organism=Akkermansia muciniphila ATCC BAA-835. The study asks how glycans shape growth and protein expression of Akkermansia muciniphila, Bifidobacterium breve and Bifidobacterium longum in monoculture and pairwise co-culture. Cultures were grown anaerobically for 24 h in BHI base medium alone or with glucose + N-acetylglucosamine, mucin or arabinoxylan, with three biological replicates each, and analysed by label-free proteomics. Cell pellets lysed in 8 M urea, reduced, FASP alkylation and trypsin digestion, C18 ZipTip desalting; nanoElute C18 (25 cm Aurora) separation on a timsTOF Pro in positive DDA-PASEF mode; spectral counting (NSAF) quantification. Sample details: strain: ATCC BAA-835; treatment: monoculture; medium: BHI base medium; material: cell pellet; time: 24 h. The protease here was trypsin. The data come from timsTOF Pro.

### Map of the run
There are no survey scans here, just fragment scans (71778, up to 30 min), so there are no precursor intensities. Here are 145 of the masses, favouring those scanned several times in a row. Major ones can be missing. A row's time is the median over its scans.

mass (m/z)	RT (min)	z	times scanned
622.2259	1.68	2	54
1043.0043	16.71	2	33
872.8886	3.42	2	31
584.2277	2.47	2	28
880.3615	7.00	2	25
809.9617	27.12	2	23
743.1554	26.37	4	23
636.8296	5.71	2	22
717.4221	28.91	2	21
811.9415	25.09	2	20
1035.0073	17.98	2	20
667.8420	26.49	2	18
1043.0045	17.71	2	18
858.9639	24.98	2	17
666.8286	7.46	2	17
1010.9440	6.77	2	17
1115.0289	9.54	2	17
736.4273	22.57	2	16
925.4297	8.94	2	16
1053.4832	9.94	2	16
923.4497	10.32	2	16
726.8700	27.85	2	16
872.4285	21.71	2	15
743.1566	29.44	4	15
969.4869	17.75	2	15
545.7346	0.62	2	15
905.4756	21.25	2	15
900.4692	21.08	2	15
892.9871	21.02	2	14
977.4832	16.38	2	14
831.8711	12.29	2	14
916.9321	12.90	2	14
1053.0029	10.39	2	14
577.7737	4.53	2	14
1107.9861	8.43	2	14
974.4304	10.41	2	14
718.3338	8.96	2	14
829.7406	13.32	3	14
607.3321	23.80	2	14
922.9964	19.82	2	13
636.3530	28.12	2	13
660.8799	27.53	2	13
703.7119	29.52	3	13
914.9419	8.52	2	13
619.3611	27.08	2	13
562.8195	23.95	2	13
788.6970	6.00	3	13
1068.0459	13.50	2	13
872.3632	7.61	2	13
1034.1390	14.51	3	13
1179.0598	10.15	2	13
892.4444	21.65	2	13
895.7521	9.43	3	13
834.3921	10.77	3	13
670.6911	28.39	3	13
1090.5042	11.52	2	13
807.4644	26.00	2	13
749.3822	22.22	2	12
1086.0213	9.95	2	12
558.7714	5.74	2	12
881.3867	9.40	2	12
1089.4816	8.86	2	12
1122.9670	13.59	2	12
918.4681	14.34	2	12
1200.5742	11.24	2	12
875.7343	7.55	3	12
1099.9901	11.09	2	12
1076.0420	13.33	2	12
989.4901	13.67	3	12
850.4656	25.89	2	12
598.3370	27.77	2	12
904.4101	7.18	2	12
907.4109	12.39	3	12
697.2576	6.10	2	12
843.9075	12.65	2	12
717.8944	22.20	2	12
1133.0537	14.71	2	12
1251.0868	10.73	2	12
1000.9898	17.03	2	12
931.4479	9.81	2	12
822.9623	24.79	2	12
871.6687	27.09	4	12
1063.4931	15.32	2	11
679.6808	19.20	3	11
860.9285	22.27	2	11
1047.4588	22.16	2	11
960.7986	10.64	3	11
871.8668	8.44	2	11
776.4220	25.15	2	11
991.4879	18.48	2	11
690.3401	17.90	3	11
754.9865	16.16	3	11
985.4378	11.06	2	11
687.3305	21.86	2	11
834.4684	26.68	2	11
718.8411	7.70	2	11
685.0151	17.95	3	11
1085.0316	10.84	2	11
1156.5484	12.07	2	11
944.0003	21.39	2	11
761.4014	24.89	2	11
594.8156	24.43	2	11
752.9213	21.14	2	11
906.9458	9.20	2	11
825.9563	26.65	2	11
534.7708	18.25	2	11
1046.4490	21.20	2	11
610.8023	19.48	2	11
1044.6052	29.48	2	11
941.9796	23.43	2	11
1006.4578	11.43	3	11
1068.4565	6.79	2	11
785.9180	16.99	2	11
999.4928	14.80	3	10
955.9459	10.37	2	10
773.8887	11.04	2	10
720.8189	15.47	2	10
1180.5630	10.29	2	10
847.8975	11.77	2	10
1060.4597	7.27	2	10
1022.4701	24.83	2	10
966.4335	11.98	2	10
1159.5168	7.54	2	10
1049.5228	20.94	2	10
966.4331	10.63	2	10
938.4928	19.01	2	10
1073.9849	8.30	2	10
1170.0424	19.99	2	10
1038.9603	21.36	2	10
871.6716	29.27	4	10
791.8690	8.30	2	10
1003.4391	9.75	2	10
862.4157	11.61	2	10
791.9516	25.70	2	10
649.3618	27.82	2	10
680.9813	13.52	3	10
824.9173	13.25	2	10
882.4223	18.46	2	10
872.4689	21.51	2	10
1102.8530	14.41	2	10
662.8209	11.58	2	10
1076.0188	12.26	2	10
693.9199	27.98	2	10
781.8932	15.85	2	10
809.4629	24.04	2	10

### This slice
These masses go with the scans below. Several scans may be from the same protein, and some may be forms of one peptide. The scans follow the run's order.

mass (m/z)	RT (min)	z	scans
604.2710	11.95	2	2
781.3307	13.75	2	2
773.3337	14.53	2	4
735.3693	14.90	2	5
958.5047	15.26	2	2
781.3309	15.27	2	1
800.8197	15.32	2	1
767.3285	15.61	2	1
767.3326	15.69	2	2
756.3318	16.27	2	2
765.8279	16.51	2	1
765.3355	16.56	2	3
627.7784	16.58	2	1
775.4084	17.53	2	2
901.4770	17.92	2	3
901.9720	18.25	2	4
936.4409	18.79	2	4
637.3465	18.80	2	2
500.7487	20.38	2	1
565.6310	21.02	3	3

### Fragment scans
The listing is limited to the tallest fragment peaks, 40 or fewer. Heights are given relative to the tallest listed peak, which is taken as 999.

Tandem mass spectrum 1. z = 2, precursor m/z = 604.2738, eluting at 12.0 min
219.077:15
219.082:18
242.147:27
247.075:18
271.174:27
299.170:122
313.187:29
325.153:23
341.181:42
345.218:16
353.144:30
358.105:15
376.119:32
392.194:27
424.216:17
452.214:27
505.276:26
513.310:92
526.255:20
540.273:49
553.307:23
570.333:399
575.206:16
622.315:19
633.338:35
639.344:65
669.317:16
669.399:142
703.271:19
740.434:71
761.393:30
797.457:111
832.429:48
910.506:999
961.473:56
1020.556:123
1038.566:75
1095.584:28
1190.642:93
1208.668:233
Possible sequences:
- DMEAQQLNMK: 90%
Assignments: y(8) 961.473 | y(7) 832.429 | y(5) 633.338 | b(3) 376.119 | y(6) 761.393 | y(3) 392.194 | y(4) 505.276 | b(6) 703.271 | a(2) 219.082 | b(2) 247.075 | b(5) 575.206 | b(3)-18 358.105

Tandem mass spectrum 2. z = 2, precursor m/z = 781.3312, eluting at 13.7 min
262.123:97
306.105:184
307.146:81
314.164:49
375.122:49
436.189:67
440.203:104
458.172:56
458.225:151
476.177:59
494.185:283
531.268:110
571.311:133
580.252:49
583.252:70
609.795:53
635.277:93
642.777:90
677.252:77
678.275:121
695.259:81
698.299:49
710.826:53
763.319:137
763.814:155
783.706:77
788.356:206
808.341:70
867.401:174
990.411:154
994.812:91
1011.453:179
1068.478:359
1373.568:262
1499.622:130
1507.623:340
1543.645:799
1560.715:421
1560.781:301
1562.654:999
Possible sequences:
- TSSW[Dioxidation]GGSLGNFEC[Carbamidomethyl]K: 90%
Assignments: y(10) 1068.478 | b(4) 494.185 | y(12) 1373.568 | y(9) 1011.453 | y(7) 867.401 | y(12)-18^2+ 678.275 | y(2) 307.146 | b(7) 695.259 | b(7)-18 677.252 | y(4) 583.252 | b(8) 808.341 | y(3) 436.189 | b(4)-18 476.177

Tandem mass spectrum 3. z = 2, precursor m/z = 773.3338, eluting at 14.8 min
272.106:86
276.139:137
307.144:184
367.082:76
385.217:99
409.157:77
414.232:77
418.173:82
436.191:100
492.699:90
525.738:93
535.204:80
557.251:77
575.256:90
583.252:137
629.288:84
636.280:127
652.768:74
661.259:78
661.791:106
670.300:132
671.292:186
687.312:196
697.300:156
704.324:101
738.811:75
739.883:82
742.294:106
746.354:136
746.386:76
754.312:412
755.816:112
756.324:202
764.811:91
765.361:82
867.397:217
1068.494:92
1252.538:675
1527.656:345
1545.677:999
Compared with scan 2, this peptide measures about 15.99 Da lighter. Recurring here: that scan's y(2), y(3), y(4), y(7) and y(10).
Possible sequences:
- TSSW[Oxidation]GGSLGNFEC[Carbamidomethyl]K: 65%
Assignments: y(11)-18 1252.538 | y(6) 754.312 | y(7) 867.397 | y(2) 307.144 | y(5) 697.300 | y(4) 583.252 | y(12)-18^2+ 670.300 | y(3) 436.191 | y(10)-18^2+ 525.738 | y(10) 1068.494 | p-17^2+ 764.811 | y(3)-18 418.173 | b(5) 535.204 | b(7)-18 661.259

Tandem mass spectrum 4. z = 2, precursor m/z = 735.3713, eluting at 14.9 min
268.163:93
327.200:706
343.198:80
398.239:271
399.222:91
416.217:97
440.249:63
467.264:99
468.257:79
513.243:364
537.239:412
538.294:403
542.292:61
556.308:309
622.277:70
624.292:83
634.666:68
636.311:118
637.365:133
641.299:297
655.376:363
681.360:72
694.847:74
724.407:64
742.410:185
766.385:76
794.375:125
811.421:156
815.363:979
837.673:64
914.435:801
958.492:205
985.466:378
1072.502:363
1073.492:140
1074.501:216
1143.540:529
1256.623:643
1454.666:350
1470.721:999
Possible sequences: unidentified

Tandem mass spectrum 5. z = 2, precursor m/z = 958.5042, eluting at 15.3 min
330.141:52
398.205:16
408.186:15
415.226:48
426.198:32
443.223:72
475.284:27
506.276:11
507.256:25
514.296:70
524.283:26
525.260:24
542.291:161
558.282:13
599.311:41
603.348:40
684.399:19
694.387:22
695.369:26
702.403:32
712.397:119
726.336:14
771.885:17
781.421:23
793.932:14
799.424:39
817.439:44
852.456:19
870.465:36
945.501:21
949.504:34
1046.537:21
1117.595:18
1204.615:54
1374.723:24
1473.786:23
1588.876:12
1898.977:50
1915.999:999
Possible sequences:
- GSGQIVGLSATQDVQTVQK: 99%
Assignments: p 1915.999 | b(6) 542.291 | b(8) 712.397 | b(5) 443.223 | a(6) 514.296 | y(11) 1204.615 | b(4) 330.141 | a(5) 415.226 | y(7) 817.439 | b(7) 599.311 | y(5) 603.348 | b(9) 799.424 | b(10) 870.465 | p-18^2+ 949.504 | b(5)-17 426.198 | y(6) 702.403 | y(4) 475.284 | b(8)-17 695.369 | b(6)-18 524.283 | b(6)-17 525.260 | y(13) 1374.723 | y(14) 1473.786 | b(9)-18 781.421 | b(8)-18 694.387 | y(8) 945.501 | y(9) 1046.537 | y(6)-18 684.399 | b(10)-18 852.456 | y(10) 1117.595 | y(15)^2+ 793.932

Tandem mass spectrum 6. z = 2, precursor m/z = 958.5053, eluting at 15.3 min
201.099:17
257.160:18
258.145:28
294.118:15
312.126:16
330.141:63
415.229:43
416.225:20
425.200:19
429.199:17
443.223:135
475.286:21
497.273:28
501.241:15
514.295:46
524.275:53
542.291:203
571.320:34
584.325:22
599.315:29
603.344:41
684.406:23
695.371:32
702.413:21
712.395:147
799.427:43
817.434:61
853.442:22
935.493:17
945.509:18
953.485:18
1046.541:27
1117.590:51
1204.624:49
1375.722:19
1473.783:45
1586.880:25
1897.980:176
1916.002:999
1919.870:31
Same precursor as scan 5 and at about the same time. The peaks in common include scan 5's y(5), y(6), y(7), y(8), y(9), y(10), y(11) and y(14).
Possible sequences:
- GSGQIVGLSATQDVQTVQK: 99%
Assignments: p 1916.002 | b(6) 542.291 | b(8) 712.395 | b(5) 443.223 | b(4) 330.141 | y(7) 817.434 | b(6)-18 524.275 | y(10) 1117.590 | y(11) 1204.624 | a(6) 514.295 | y(14) 1473.783 | b(9) 799.427 | a(5) 415.229 | y(5) 603.344 | a(7) 571.320 | b(8)-17 695.371 | b(7) 599.315 | y(2)-17 258.145 | y(9) 1046.541 | y(15) 1586.880 | y(6)-18 684.406 | b(10)-17 853.442 | y(4) 475.286 | y(6) 702.413 | y(8) 945.509 | y(2)-18 257.160 | b(4)-18 312.126

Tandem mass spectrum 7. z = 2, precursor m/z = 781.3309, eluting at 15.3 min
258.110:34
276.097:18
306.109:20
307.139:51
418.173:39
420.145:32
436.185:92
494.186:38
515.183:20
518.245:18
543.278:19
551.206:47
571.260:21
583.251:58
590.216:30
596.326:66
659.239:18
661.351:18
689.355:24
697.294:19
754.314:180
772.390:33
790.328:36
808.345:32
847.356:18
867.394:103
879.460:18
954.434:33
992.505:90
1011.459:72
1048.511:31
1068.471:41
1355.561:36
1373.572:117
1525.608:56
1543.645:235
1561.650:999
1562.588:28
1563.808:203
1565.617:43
The same precursor as scan 2, but 2 min later. The peaks in common include that scan's b(8), y(2), y(3), y(4), y(7), y(9), y(10) and y(12).
Possible sequences:
- TSSW[Dioxidation]GGSLGNFEC[Carbamidomethyl]K: 90%
Assignments: p 1561.650 | y(6) 754.314 | y(12) 1373.572 | y(7) 867.394 | y(3) 436.185 | y(9) 1011.459 | y(4) 583.251 | y(2) 307.139 | b(5) 551.206 | y(10) 1068.471 | y(3)-18 418.173 | b(4) 494.186 | y(12)-18 1355.561 | b(8)-18 790.328 | b(3)-18 258.110 | y(8) 954.434 | b(8) 808.345 | b(6)-18 590.216 | y(5) 697.294 | b(9)-18 847.356

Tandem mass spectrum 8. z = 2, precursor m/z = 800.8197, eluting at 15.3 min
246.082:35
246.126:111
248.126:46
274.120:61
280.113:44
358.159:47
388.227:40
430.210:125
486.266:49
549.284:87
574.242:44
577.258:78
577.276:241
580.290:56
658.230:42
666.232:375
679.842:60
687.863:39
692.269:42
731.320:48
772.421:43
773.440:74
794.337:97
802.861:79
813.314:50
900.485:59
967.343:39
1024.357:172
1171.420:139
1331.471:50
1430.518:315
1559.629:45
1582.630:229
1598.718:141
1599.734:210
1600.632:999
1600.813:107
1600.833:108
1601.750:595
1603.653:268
Possible sequences:
- GLVC[Carbamidomethyl]FGC[Carbamidomethyl]DDTEDGR: 99%
Assignments: p 1600.632 | y(11)^2+ 666.232 | y(12) 1430.518 | b(5) 577.276 | y(9) 1024.357 | y(10) 1171.420 | b(4) 430.210 | b(7) 794.337 | a(5) 549.284 | y(5) 577.258 | y(11) 1331.471 | y(8) 967.343

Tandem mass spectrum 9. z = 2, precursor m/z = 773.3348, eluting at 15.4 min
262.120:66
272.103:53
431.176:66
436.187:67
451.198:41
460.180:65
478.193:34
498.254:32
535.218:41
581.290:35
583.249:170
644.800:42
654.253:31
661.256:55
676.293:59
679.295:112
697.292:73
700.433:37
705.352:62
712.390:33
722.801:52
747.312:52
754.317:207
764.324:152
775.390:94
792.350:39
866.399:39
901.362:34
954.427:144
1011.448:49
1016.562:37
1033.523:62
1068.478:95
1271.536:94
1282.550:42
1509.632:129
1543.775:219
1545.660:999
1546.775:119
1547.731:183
Compared with scan 7, the neutral mass is about 15.99 Da lighter. The peaks in common include scan 7's y(3), y(4), y(5), y(6), y(8), y(9) and y(10). Shifted by that mass: scan 7's b(4) to 478.193, b(5) to 535.218, b(8) to 792.350.
Possible sequences:
- TSSW[Oxidation]GGSLGNFEC[Carbamidomethyl]K: 75%
Assignments: p 1545.660 | y(6) 754.317 | y(4) 583.249 | p-18^2+ 764.324 | y(8) 954.427 | y(12)^2+ 679.295 | y(10) 1068.478 | y(5) 697.292 | y(3) 436.187 | b(4)-18 460.180 | b(7)-18 661.256 | y(13)^2+ 722.801 | y(9) 1011.448 | b(5) 535.218 | b(8) 792.350 | b(4) 478.193

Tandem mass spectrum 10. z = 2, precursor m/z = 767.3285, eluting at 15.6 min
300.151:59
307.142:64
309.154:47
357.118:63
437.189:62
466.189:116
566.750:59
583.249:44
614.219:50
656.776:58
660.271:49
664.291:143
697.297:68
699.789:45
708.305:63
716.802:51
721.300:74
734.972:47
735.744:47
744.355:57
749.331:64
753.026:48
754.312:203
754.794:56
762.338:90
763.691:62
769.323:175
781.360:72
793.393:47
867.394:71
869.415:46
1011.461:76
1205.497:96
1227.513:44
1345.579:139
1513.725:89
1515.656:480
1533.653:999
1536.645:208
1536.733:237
Relative to scan 7, this peptide measures about 28.00 Da lighter. The peaks in common include that scan's y(2), y(4), y(5), y(6), y(7) and y(9). Moved by the same mass: scan 7's b(4) to 466.189, y(12) to 1345.579.
Possible sequences:
- TSSW[Trp->Kynurenin]GGSLGNFEC[Carbamidomethyl]K: 85%
Assignments: p 1533.653 | y(6) 754.312 | y(12)-18^2+ 664.291 | y(12) 1345.579 | b(4) 466.189 | b(8)-18 762.338 | y(9) 1011.461 | y(7) 867.394 | y(5) 697.297 | y(2) 307.142 | y(13)-17^2+ 708.305 | y(13)^2+ 716.802 | b(12) 1227.513 | y(4) 583.249

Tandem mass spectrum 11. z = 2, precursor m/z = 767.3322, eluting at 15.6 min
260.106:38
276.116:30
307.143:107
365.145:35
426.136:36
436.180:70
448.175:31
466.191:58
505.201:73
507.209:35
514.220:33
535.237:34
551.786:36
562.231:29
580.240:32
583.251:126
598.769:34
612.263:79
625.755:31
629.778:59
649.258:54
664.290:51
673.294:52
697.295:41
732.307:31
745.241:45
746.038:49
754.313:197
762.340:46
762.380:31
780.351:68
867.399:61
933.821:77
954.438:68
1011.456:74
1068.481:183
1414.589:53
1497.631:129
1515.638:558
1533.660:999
The same precursor as scan 10 and at about the same time. Shared peaks include that scan's b(4), y(2), y(4), y(5), y(6), y(7) and y(9).
Possible sequences:
- TSSW[Trp->Kynurenin]GGSLGNFEC[Carbamidomethyl]K: 90%
Assignments: p 1533.660 | y(6) 754.313 | y(10) 1068.481 | y(4) 583.251 | y(2) 307.143 | y(9) 1011.456 | b(5)-18 505.201 | y(3) 436.180 | b(8) 780.351 | y(8) 954.438 | y(7) 867.399 | y(11)^2+ 629.778 | b(4) 466.191 | b(7)-18 649.258 | y(13)-18 1414.589 | y(12)^2+ 673.294 | y(12)-18^2+ 664.290 | b(8)-18 762.340 | y(5) 697.295 | int SSW[Trp->Kynurenin] 365.145 | b(6) 580.240 | b(4)-18 448.175 | b(3) 276.116 | b(6)-18 562.231

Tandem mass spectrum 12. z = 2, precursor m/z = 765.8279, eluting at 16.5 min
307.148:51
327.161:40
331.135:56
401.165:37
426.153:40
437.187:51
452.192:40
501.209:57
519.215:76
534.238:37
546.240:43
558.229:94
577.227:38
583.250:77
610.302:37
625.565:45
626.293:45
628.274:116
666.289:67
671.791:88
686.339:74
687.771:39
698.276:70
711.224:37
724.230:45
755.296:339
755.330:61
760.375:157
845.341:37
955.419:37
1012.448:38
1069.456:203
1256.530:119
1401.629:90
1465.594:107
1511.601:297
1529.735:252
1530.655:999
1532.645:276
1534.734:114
Relative to scan 11, the neutral mass is about 3.01 Da lighter. The peaks in common include scan 11's y(2) and y(4). Shifted by that mass, divided by the ion's charge: that scan's y(11)^2+ to 628.274, y(12)^2+ to 671.791.
Possible sequences:
- TSSWGGSLGN[Deamidated]FEC[Carbamidomethyl]K: 99%
Assignments: p 1530.655 | y(6) 755.296 | y(10) 1069.456 | y(11)^2+ 628.274 | b(6)-18 558.229 | y(12)^2+ 671.791 | y(4) 583.250 | b(5) 519.215 | y(5) 698.276 | b(5)-18 501.209 | y(2) 307.148 | y(9) 1012.448 | y(8) 955.419

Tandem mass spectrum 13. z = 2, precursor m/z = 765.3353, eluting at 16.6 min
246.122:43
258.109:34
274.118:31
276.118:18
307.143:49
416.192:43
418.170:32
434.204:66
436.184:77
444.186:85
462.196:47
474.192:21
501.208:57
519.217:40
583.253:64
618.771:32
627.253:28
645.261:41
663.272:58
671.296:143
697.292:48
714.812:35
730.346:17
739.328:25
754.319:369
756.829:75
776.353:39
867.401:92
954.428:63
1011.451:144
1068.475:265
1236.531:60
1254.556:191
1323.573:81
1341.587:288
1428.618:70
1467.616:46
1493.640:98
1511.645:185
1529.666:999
Against scan 12, the neutral mass is about 0.99 Da lighter. The peaks in common include scan 12's b(5), y(2) and y(4). Shifted by that mass: scan 12's y(5) to 697.292, y(6) to 754.319, y(8) to 954.428, y(9) to 1011.451, y(10) to 1068.475.
Possible sequences:
- TSSWGGSLGNFEC[Carbamidomethyl]K: 99%
Assignments: p 1529.666 | y(6) 754.319 | y(12) 1341.587 | y(10) 1068.475 | y(11) 1254.556 | y(9) 1011.451 | y(12)^2+ 671.296 | y(7) 867.401 | b(4)-18 444.186 | y(12)-18 1323.573 | y(3) 436.184 | p-17^2+ 756.829 | y(13) 1428.618 | y(7)^2+ 434.204 | y(4) 583.253 | y(8) 954.428 | b(7) 663.272 | b(5)-18 501.208 | y(2) 307.143 | y(5) 697.292 | b(4) 462.196 | int SW-28 246.122 | b(7)-18 645.261 | b(5) 519.217 | b(8) 776.353 | y(13)^2+ 714.812 | b(3)-18 258.109 | y(3)-18 418.170 | y(11)-18^2+ 618.771 | int SW 274.118 | b(3) 276.118

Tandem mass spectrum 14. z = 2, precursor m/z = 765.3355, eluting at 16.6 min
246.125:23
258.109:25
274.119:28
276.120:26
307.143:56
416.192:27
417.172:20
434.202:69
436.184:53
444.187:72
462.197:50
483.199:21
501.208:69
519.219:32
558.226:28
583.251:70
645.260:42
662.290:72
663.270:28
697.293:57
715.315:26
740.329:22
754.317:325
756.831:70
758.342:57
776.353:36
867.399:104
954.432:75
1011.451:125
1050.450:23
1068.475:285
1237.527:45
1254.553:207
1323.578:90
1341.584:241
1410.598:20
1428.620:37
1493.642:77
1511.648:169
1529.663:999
The same precursor as scan 13 and at about the same time. Shared peaks include that scan's y(7), y(7)^2+, y(8), y(9), y(10), y(11), y(12) and y(13).
Possible sequences:
- TSSWGGSLGNFEC[Carbamidomethyl]K: 99%
Assignments: p 1529.663 | y(6) 754.317 | y(10) 1068.475 | y(12) 1341.584 | y(11) 1254.553 | y(9) 1011.451 | y(7) 867.399 | y(12)-18 1323.578 | y(8) 954.432 | y(12)-18^2+ 662.290 | b(4)-18 444.187 | y(4) 583.251 | p-17^2+ 756.831 | y(7)^2+ 434.202 | b(5)-18 501.208 | y(5) 697.293 | b(8)-18 758.342 | y(2) 307.143 | y(3) 436.184 | b(4) 462.197 | y(11)-17 1237.527 | b(7)-18 645.260 | y(13) 1428.620 | b(8) 776.353 | b(5) 519.219 | b(7) 663.270 | b(6)-18 558.226 | int SW 274.119 | b(3) 276.120 | b(3)-18 258.109 | int SW-28 246.125 | y(13)-18 1410.598

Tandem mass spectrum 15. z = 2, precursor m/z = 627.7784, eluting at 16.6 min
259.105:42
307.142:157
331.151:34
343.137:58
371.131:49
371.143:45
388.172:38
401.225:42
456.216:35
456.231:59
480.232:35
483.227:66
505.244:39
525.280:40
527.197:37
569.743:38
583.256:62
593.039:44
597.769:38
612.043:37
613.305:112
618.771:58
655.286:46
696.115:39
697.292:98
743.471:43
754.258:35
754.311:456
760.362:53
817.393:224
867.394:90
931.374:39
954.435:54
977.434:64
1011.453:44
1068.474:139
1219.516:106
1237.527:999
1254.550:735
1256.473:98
Against scan 13, the neutral mass is about 275.11 Da lighter. Recurring here: scan 13's y(2), y(4), y(5), y(6), y(7), y(8), y(9) and y(10).
Possible sequences:
- WGGSLGNFEC[Carbamidomethyl]K: 99%
Assignments: p 1254.550 | y(6) 754.311 | y(2) 307.142 | y(10) 1068.474 | y(5) 697.292 | y(7) 867.394 | b(5)-18 483.227 | y(4) 583.256 | p-18^2+ 618.771 | y(8) 954.435 | b(7)-17 655.286 | y(9) 1011.453

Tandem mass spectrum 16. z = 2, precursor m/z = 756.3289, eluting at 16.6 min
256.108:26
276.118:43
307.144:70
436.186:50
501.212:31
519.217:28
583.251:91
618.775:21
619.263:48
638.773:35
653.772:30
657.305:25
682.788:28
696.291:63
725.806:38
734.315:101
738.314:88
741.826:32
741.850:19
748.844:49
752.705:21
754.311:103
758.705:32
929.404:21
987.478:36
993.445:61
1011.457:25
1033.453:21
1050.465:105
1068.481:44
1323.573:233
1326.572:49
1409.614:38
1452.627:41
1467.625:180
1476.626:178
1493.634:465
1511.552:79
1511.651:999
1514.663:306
Against scan 13, the neutral mass is about 18.01 Da lighter. Recurring here: scan 13's b(3), b(5), y(2), y(3), y(4) and y(6). Moved by the same mass: scan 13's y(9) to 993.445, y(10) to 1050.465, y(12) to 1323.573.
Possible sequences:
- TSSWGGS[Dehydrated]LGNFEC[Carbamidomethyl]K: 80%
Assignments: p 1511.651 | y(12) 1323.573 | y(10) 1050.465 | y(6) 754.311 | y(4) 583.251 | y(2) 307.144 | y(9) 993.445 | y(3) 436.186 | b(3) 276.118 | b(5)-18 501.212 | y(12)-17^2+ 653.772 | b(5) 519.217 | b(10) 929.404 | y(11)^2+ 618.775

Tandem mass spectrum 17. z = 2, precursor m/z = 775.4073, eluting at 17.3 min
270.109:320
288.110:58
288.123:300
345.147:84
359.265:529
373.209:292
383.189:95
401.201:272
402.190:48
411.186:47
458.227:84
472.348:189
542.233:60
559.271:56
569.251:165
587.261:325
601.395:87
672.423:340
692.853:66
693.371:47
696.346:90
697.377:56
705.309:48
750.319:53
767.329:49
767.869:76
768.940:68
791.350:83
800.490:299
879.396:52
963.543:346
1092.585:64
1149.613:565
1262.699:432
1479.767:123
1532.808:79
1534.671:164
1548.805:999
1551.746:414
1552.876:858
Possible sequences:
- ASEIGEYQAEIIVK: 99%
Assignments: y(10) 1149.613 | y(3) 359.265 | y(11) 1262.699 | y(8) 963.543 | y(6) 672.423 | b(6) 587.261 | b(3)-18 270.109 | b(3) 288.123 | y(7) 800.490 | a(4) 373.209 | b(4) 401.201 | y(4) 472.348 | b(6)-18 569.251 | b(4)-18 383.189 | y(5) 601.395 | b(5) 458.227 | y(9) 1092.585 | a(6) 559.271 | b(7) 750.319

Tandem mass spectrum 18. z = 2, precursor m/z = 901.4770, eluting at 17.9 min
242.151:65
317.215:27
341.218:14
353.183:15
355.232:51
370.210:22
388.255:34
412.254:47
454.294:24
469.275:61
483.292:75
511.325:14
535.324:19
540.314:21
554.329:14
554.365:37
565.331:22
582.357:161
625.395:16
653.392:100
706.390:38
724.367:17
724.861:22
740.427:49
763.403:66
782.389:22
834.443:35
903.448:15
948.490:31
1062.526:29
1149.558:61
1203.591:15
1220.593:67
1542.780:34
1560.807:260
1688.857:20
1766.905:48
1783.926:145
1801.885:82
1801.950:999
Possible sequences:
- LQIGAVASNNAGGNFAGLK: 99%
Assignments: p 1801.950 | y(17) 1560.807 | b(6) 582.357 | b(7) 653.392 | b(5) 483.292 | y(13) 1220.593 | y(8) 763.403 | b(2) 242.151 | y(12) 1149.558 | b(3) 355.232 | b(8) 740.427 | b(4) 412.254 | y(7) 706.390 | a(6) 554.365 | y(9) 834.443 | b(17) 1542.780 | y(4) 388.255 | y(10) 948.490 | y(11) 1062.526 | y(3) 317.215 | b(6)-17 565.331 | int QIGA 370.210 | y(18) 1688.857 | y(5) 535.324 | y(16)^2+ 724.367 | y(13)-17 1203.591 | int IGAV 341.218

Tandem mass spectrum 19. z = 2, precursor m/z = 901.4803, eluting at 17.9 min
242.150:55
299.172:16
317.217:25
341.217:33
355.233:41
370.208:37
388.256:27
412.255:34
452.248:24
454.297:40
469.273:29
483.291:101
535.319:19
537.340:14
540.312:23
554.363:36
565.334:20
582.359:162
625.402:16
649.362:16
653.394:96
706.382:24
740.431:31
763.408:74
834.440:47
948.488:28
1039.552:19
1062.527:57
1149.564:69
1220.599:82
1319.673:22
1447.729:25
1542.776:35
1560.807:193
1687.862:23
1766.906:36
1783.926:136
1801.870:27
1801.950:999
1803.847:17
The same precursor as scan 18 and at about the same time. Shared peaks include that scan's y(7), y(8), y(9), y(10), y(11), y(12), y(13) and y(17).
Possible sequences:
- LQIGAVASNNAGGNFAGLK: 99%
Assignments: p 1801.950 | y(17) 1560.807 | b(6) 582.359 | b(5) 483.291 | b(7) 653.394 | y(13) 1220.599 | y(8) 763.408 | y(12) 1149.564 | y(11) 1062.527 | b(2) 242.150 | y(9) 834.440 | b(3) 355.233 | int QIGA 370.208 | a(6) 554.363 | b(17) 1542.776 | b(4) 412.255 | int IGAV 341.217 | b(8) 740.431 | y(10) 948.488 | y(4) 388.256 | y(16) 1447.729 | y(3) 317.217 | y(7) 706.382 | y(14) 1319.673 | b(6)-17 565.334 | y(5) 535.319 | b(11) 1039.552 | y(6) 649.362 | a(7) 625.402 | int QIG 299.172

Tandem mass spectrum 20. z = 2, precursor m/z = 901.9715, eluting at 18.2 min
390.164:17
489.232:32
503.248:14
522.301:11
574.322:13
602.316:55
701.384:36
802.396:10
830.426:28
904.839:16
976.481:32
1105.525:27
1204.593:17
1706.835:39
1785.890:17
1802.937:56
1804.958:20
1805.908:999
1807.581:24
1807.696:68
Possible sequences: not identified

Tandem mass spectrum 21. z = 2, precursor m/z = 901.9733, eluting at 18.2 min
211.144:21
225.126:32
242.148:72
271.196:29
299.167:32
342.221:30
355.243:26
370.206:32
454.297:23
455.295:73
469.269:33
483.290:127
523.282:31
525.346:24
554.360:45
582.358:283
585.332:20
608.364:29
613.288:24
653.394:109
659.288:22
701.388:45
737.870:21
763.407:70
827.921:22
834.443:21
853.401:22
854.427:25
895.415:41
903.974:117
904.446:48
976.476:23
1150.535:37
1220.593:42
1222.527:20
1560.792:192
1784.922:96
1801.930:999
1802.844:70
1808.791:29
Possible sequences:
- LQIGAVASNNAGGNFAGLK via the M+1 peak: 75%
- LQIGAVASNN[Deamidated]AGGNFAGLK: 5%
- LQIGAVASN[Deamidated]NAGGNFAGLK: 5%
Assignments for the leading candidate: b(6) 582.358 | y(17) 1560.792 | b(5) 483.290 | b(7) 653.394 | a(5) 455.295 | b(2) 242.148 | y(8) 763.407 | a(6) 554.360 | y(13) 1220.593 | int QIGA 370.206 | int QIG 299.167 | y(9) 834.443

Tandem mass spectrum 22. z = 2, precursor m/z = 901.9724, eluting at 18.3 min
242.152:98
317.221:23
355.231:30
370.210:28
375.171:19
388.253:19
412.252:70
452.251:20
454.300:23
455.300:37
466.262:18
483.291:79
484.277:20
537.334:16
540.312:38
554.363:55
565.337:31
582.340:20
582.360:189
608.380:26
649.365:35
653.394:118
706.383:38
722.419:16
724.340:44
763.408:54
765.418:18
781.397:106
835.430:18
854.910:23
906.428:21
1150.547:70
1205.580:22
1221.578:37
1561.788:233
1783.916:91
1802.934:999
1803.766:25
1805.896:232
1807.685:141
Possible sequences:
- LQIGAVASNN[Deamidated]AGGNFAGLK: 40%
- LQIGAVASN[Deamidated]NAGGNFAGLK: 40%
Assignments for the leading candidate: p 1802.934 | y(17) 1561.788 | b(6) 582.360 | b(7) 653.394 | y(17)^2+ 781.397 | b(2) 242.152 | b(5) 483.291 | y(12) 1150.547 | b(4) 412.252 | a(6) 554.363 | y(8) 763.408 | y(7) 706.383 | y(13) 1221.578 | y(6) 649.365 | b(6)-17 565.337 | b(3) 355.231 | y(3) 317.221 | y(4) 388.253 | b(5)-17 466.262 | b(8)-18 722.419

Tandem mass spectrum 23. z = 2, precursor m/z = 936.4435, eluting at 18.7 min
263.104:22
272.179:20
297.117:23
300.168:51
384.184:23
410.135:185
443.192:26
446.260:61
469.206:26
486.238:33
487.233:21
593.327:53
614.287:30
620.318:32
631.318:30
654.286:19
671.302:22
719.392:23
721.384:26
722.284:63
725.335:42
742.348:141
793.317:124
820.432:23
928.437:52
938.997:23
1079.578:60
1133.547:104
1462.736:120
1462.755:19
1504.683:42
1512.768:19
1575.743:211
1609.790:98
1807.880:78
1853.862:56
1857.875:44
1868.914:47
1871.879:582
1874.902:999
Possible sequences:
- FDM[Oxidation]PSGAASASLQFDIAK: 90%
Assignments: p 1871.879 | b(3) 410.135 | b(8) 793.317 | y(16) 1609.790 | b(7) 722.284 | y(4) 446.260 | y(10) 1079.578 | y(5) 593.327 | y(13)-17^2+ 631.318 | y(6) 721.384 | b(4)-64 443.192 | int PSGAA 384.184 | b(2) 263.104 | y(15) 1462.755

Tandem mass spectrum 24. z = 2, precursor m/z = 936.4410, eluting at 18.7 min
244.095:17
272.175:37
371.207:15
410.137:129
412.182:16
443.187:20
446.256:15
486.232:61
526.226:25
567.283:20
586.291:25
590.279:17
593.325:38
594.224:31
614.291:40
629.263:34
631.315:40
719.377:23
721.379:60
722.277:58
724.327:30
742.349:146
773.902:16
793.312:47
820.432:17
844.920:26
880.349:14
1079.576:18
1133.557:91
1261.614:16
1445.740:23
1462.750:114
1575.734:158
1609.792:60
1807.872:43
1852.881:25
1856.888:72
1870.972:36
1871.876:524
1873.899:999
Same precursor as scan 23 and at about the same time. Recurring here: that scan's b(7), b(8), y(4), y(5), y(6), y(10), y(15) and y(16).
Possible sequences:
- FDM[Oxidation]PSGAASASLQFDIAK: 99%
Assignments: p 1871.876 | b(3) 410.137 | y(15) 1462.750 | y(6) 721.379 | y(16) 1609.792 | b(7) 722.277 | b(8) 793.312 | y(13)-17^2+ 631.315 | y(5) 593.325 | b(5) 594.224 | y(15)-17 1445.740 | y(10) 1079.576 | y(4) 446.256 | b(9) 880.349

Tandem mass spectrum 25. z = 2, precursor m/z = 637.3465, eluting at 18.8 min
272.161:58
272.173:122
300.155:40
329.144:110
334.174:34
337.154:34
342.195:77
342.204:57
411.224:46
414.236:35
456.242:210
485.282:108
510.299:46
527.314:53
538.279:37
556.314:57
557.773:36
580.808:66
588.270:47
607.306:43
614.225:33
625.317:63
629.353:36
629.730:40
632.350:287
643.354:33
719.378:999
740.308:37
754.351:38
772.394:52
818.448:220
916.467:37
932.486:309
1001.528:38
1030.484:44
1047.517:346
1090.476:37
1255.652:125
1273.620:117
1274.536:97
Possible sequences:
- LLDNVSFNVPR: 99%
Assignments: y(6) 719.378 | y(9) 1047.517 | y(8) 932.486 | y(5) 632.350 | y(7) 818.448 | b(4) 456.242 | y(2) 272.173 | int DNV 329.144 | y(4) 485.282 | y(10)^2+ 580.808 | b(6)-17 625.317 | b(3) 342.204 | b(7)-17 772.394 | y(9)-17 1030.484 | b(5)-17 538.279 | int VSF 334.174

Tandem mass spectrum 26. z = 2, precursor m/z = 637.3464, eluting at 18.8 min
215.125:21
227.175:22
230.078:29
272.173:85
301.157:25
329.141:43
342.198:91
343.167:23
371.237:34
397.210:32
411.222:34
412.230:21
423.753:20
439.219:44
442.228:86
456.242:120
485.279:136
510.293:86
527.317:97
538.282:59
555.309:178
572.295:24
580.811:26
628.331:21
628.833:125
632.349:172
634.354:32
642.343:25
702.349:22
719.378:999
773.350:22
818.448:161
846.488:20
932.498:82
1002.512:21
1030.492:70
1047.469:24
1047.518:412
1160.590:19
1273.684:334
Same precursor as scan 25 and at about the same time. Recurring here: that scan's y(2), y(4), y(5), y(6), y(7), y(8), y(9) and y(10)^2+.
Possible sequences:
- LLDNVSFNVPR: 99%
Assignments: y(6) 719.378 | y(9) 1047.518 | p 1273.684 | b(5) 555.309 | y(5) 632.349 | y(7) 818.448 | y(4) 485.279 | p-17^2+ 628.833 | b(4) 456.242 | a(5) 527.317 | b(3) 342.198 | int LDNV 442.228 | y(2) 272.173 | y(8) 932.498 | y(9)-17 1030.492 | b(5)-17 538.282 | b(4)-17 439.219 | int DNV 329.141 | y(3) 371.237 | int DN 230.078 | y(10)^2+ 580.811 | b(6) 642.343 | y(10)-17^2+ 572.295 | b(2) 227.175 | y(6)-17 702.349 | p-18^2+ 628.331 | b(9) 1002.512 | y(10) 1160.590

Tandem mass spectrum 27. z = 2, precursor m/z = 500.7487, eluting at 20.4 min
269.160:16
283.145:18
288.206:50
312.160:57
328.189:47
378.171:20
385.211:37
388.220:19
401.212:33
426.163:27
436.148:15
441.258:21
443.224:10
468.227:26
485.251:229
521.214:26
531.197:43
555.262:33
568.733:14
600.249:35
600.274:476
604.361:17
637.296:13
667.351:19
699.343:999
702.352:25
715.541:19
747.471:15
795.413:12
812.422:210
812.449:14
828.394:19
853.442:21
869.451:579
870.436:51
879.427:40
Possible sequences:
- MGIVDYFR: 99%
Assignments: y(5) 699.343 | y(7) 869.451 | y(4) 600.274 | y(3) 485.251 | y(6) 812.422 | int DYF 426.163 | y(3)-17 468.227 | y(6)-17 795.413

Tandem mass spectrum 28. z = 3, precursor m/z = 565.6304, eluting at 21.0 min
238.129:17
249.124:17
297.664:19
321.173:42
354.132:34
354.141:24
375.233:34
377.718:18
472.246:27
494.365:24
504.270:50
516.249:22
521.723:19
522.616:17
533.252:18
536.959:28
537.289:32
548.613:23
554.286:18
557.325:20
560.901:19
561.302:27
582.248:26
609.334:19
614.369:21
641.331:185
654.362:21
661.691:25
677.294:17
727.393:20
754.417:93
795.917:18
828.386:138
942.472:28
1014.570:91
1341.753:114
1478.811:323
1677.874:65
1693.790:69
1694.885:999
Possible sequences:
- SEHDIVFLLHEISR: 99%
Assignments: p 1694.885 | y(12) 1478.811 | y(5) 641.331 | b(7) 828.386 | y(11) 1341.753 | y(6) 754.417 | y(8) 1014.570 | y(4) 504.270 | y(5)^2+ 321.173 | y(3) 375.233 | b(5) 582.248 | b(3) 354.141 | y(9)^2+ 557.325 | y(6)^2+ 377.718 | y(13)-17^2+ 795.917

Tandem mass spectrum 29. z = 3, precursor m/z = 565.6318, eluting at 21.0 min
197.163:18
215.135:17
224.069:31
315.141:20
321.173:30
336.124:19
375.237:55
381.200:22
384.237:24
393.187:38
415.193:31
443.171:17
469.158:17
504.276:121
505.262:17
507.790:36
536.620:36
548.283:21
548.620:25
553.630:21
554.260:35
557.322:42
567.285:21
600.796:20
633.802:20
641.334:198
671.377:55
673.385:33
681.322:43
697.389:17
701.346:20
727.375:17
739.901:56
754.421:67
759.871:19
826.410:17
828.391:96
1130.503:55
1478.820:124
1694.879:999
The same precursor as scan 28 and at about the same time. Shared peaks include scan 28's b(7), y(3), y(4), y(5), y(5)^2+, y(6), y(9)^2+ and y(12).
Possible sequences:
- SEHDIVFLLHEISR: 99%
Assignments: p 1694.879 | y(5) 641.334 | y(12) 1478.820 | y(4) 504.276 | b(7) 828.391 | y(6) 754.421 | y(12)^2+ 739.901 | y(3) 375.237 | y(11)^2+ 671.377 | b(6) 681.322 | y(9)^2+ 557.322 | y(8)^2+ 507.790 | y(13)^3+ 536.620 | y(5)^2+ 321.173 | b(3)-18 336.124

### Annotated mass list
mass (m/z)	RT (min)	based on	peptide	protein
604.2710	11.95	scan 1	DMEAQQLNMK	ABC transporter related (B2UQR0)
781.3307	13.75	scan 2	TSSW[Dioxidation]GGSLGNFEC[Carbamidomethyl]K	Ice-binding protein C-terminal domain-containing protein (B2UPU4)
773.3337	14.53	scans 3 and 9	TSSW[Oxidation]GGSLGNFEC[Carbamidomethyl]K (uncertain)	Ice-binding protein C-terminal domain-containing protein (B2UPU4), if the peptide is right
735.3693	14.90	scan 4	not assigned	-
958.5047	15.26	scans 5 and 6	GSGQIVGLSATQDVQTVQK	ABC transporter related (B2UQR0)
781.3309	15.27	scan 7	TSSW[Dioxidation]GGSLGNFEC[Carbamidomethyl]K	Ice-binding protein C-terminal domain-containing protein (B2UPU4)
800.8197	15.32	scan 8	GLVC[Carbamidomethyl]FGC[Carbamidomethyl]DDTEDGR	Transposase IS200-like domain-containing protein (B2UP89)
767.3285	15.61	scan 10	TSSW[Trp->Kynurenin]GGSLGNFEC[Carbamidomethyl]K	Ice-binding protein C-terminal domain-containing protein (B2UPU4)
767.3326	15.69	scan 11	TSSW[Trp->Kynurenin]GGSLGNFEC[Carbamidomethyl]K	Ice-binding protein C-terminal domain-containing protein (B2UPU4)
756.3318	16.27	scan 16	TSSWGGS[Dehydrated]LGNFEC[Carbamidomethyl]K (uncertain)	Ice-binding protein C-terminal domain-containing protein (B2UPU4), if the peptide is right
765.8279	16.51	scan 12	TSSWGGSLGN[Deamidated]FEC[Carbamidomethyl]K	Ice-binding protein C-terminal domain-containing protein (B2UPU4)
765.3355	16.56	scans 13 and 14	TSSWGGSLGNFEC[Carbamidomethyl]K	Ice-binding protein C-terminal domain-containing protein (B2UPU4)
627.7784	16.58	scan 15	WGGSLGNFEC[Carbamidomethyl]K	Ice-binding protein C-terminal domain-containing protein (B2UPU4)
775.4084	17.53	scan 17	ASEIGEYQAEIIVK	Transposase IS200-like domain-containing protein (B2UP89)
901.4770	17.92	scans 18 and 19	LQIGAVASNNAGGNFAGLK	Ice-binding protein C-terminal domain-containing protein (B2UPU4)
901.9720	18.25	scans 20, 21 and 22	LQIGAVASNNAGGNFAGLK via the M+1 peak (modification uncertain)	Ice-binding protein C-terminal domain-containing protein (B2UPU4)
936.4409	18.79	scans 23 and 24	FDM[Oxidation]PSGAASASLQFDIAK	Ice-binding protein C-terminal domain-containing protein (B2UPU4)
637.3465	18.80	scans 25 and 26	LLDNVSFNVPR	ABC transporter related (B2UQR0)
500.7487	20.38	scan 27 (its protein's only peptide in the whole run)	MGIVDYFR	Glycoside hydrolase family 2 sugar binding (B2UM41) (rests on one peptide)
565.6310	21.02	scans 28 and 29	SEHDIVFLLHEISR	ABC transporter related (B2UQR0)

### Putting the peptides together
- Scans 1, 5, 6, 25, 26, 28 and 29: 4 peptides of ABC transporter related (Amuc_0963, B2UQR0). These scans cover residues 20-30, 172-185 and 357-385 of its 590 residues.
- Scans 2, 7, 10, 11, 12, 13, 14, 15, 18, 19, 21, 23 and 24: 4 peptides of Ice-binding protein C-terminal domain-containing protein (Amuc_2165, B2UPU4). These scans cover residues 90-140 of its 246 residues. Scans 3, 9, 16 and 22 may belong here too.
- Scans 8 and 17: 2 peptides of Transposase IS200-like domain-containing protein (Amuc_2050, B2UP89). These scans cover residues 165-178 and 244-257 of its 336 residues.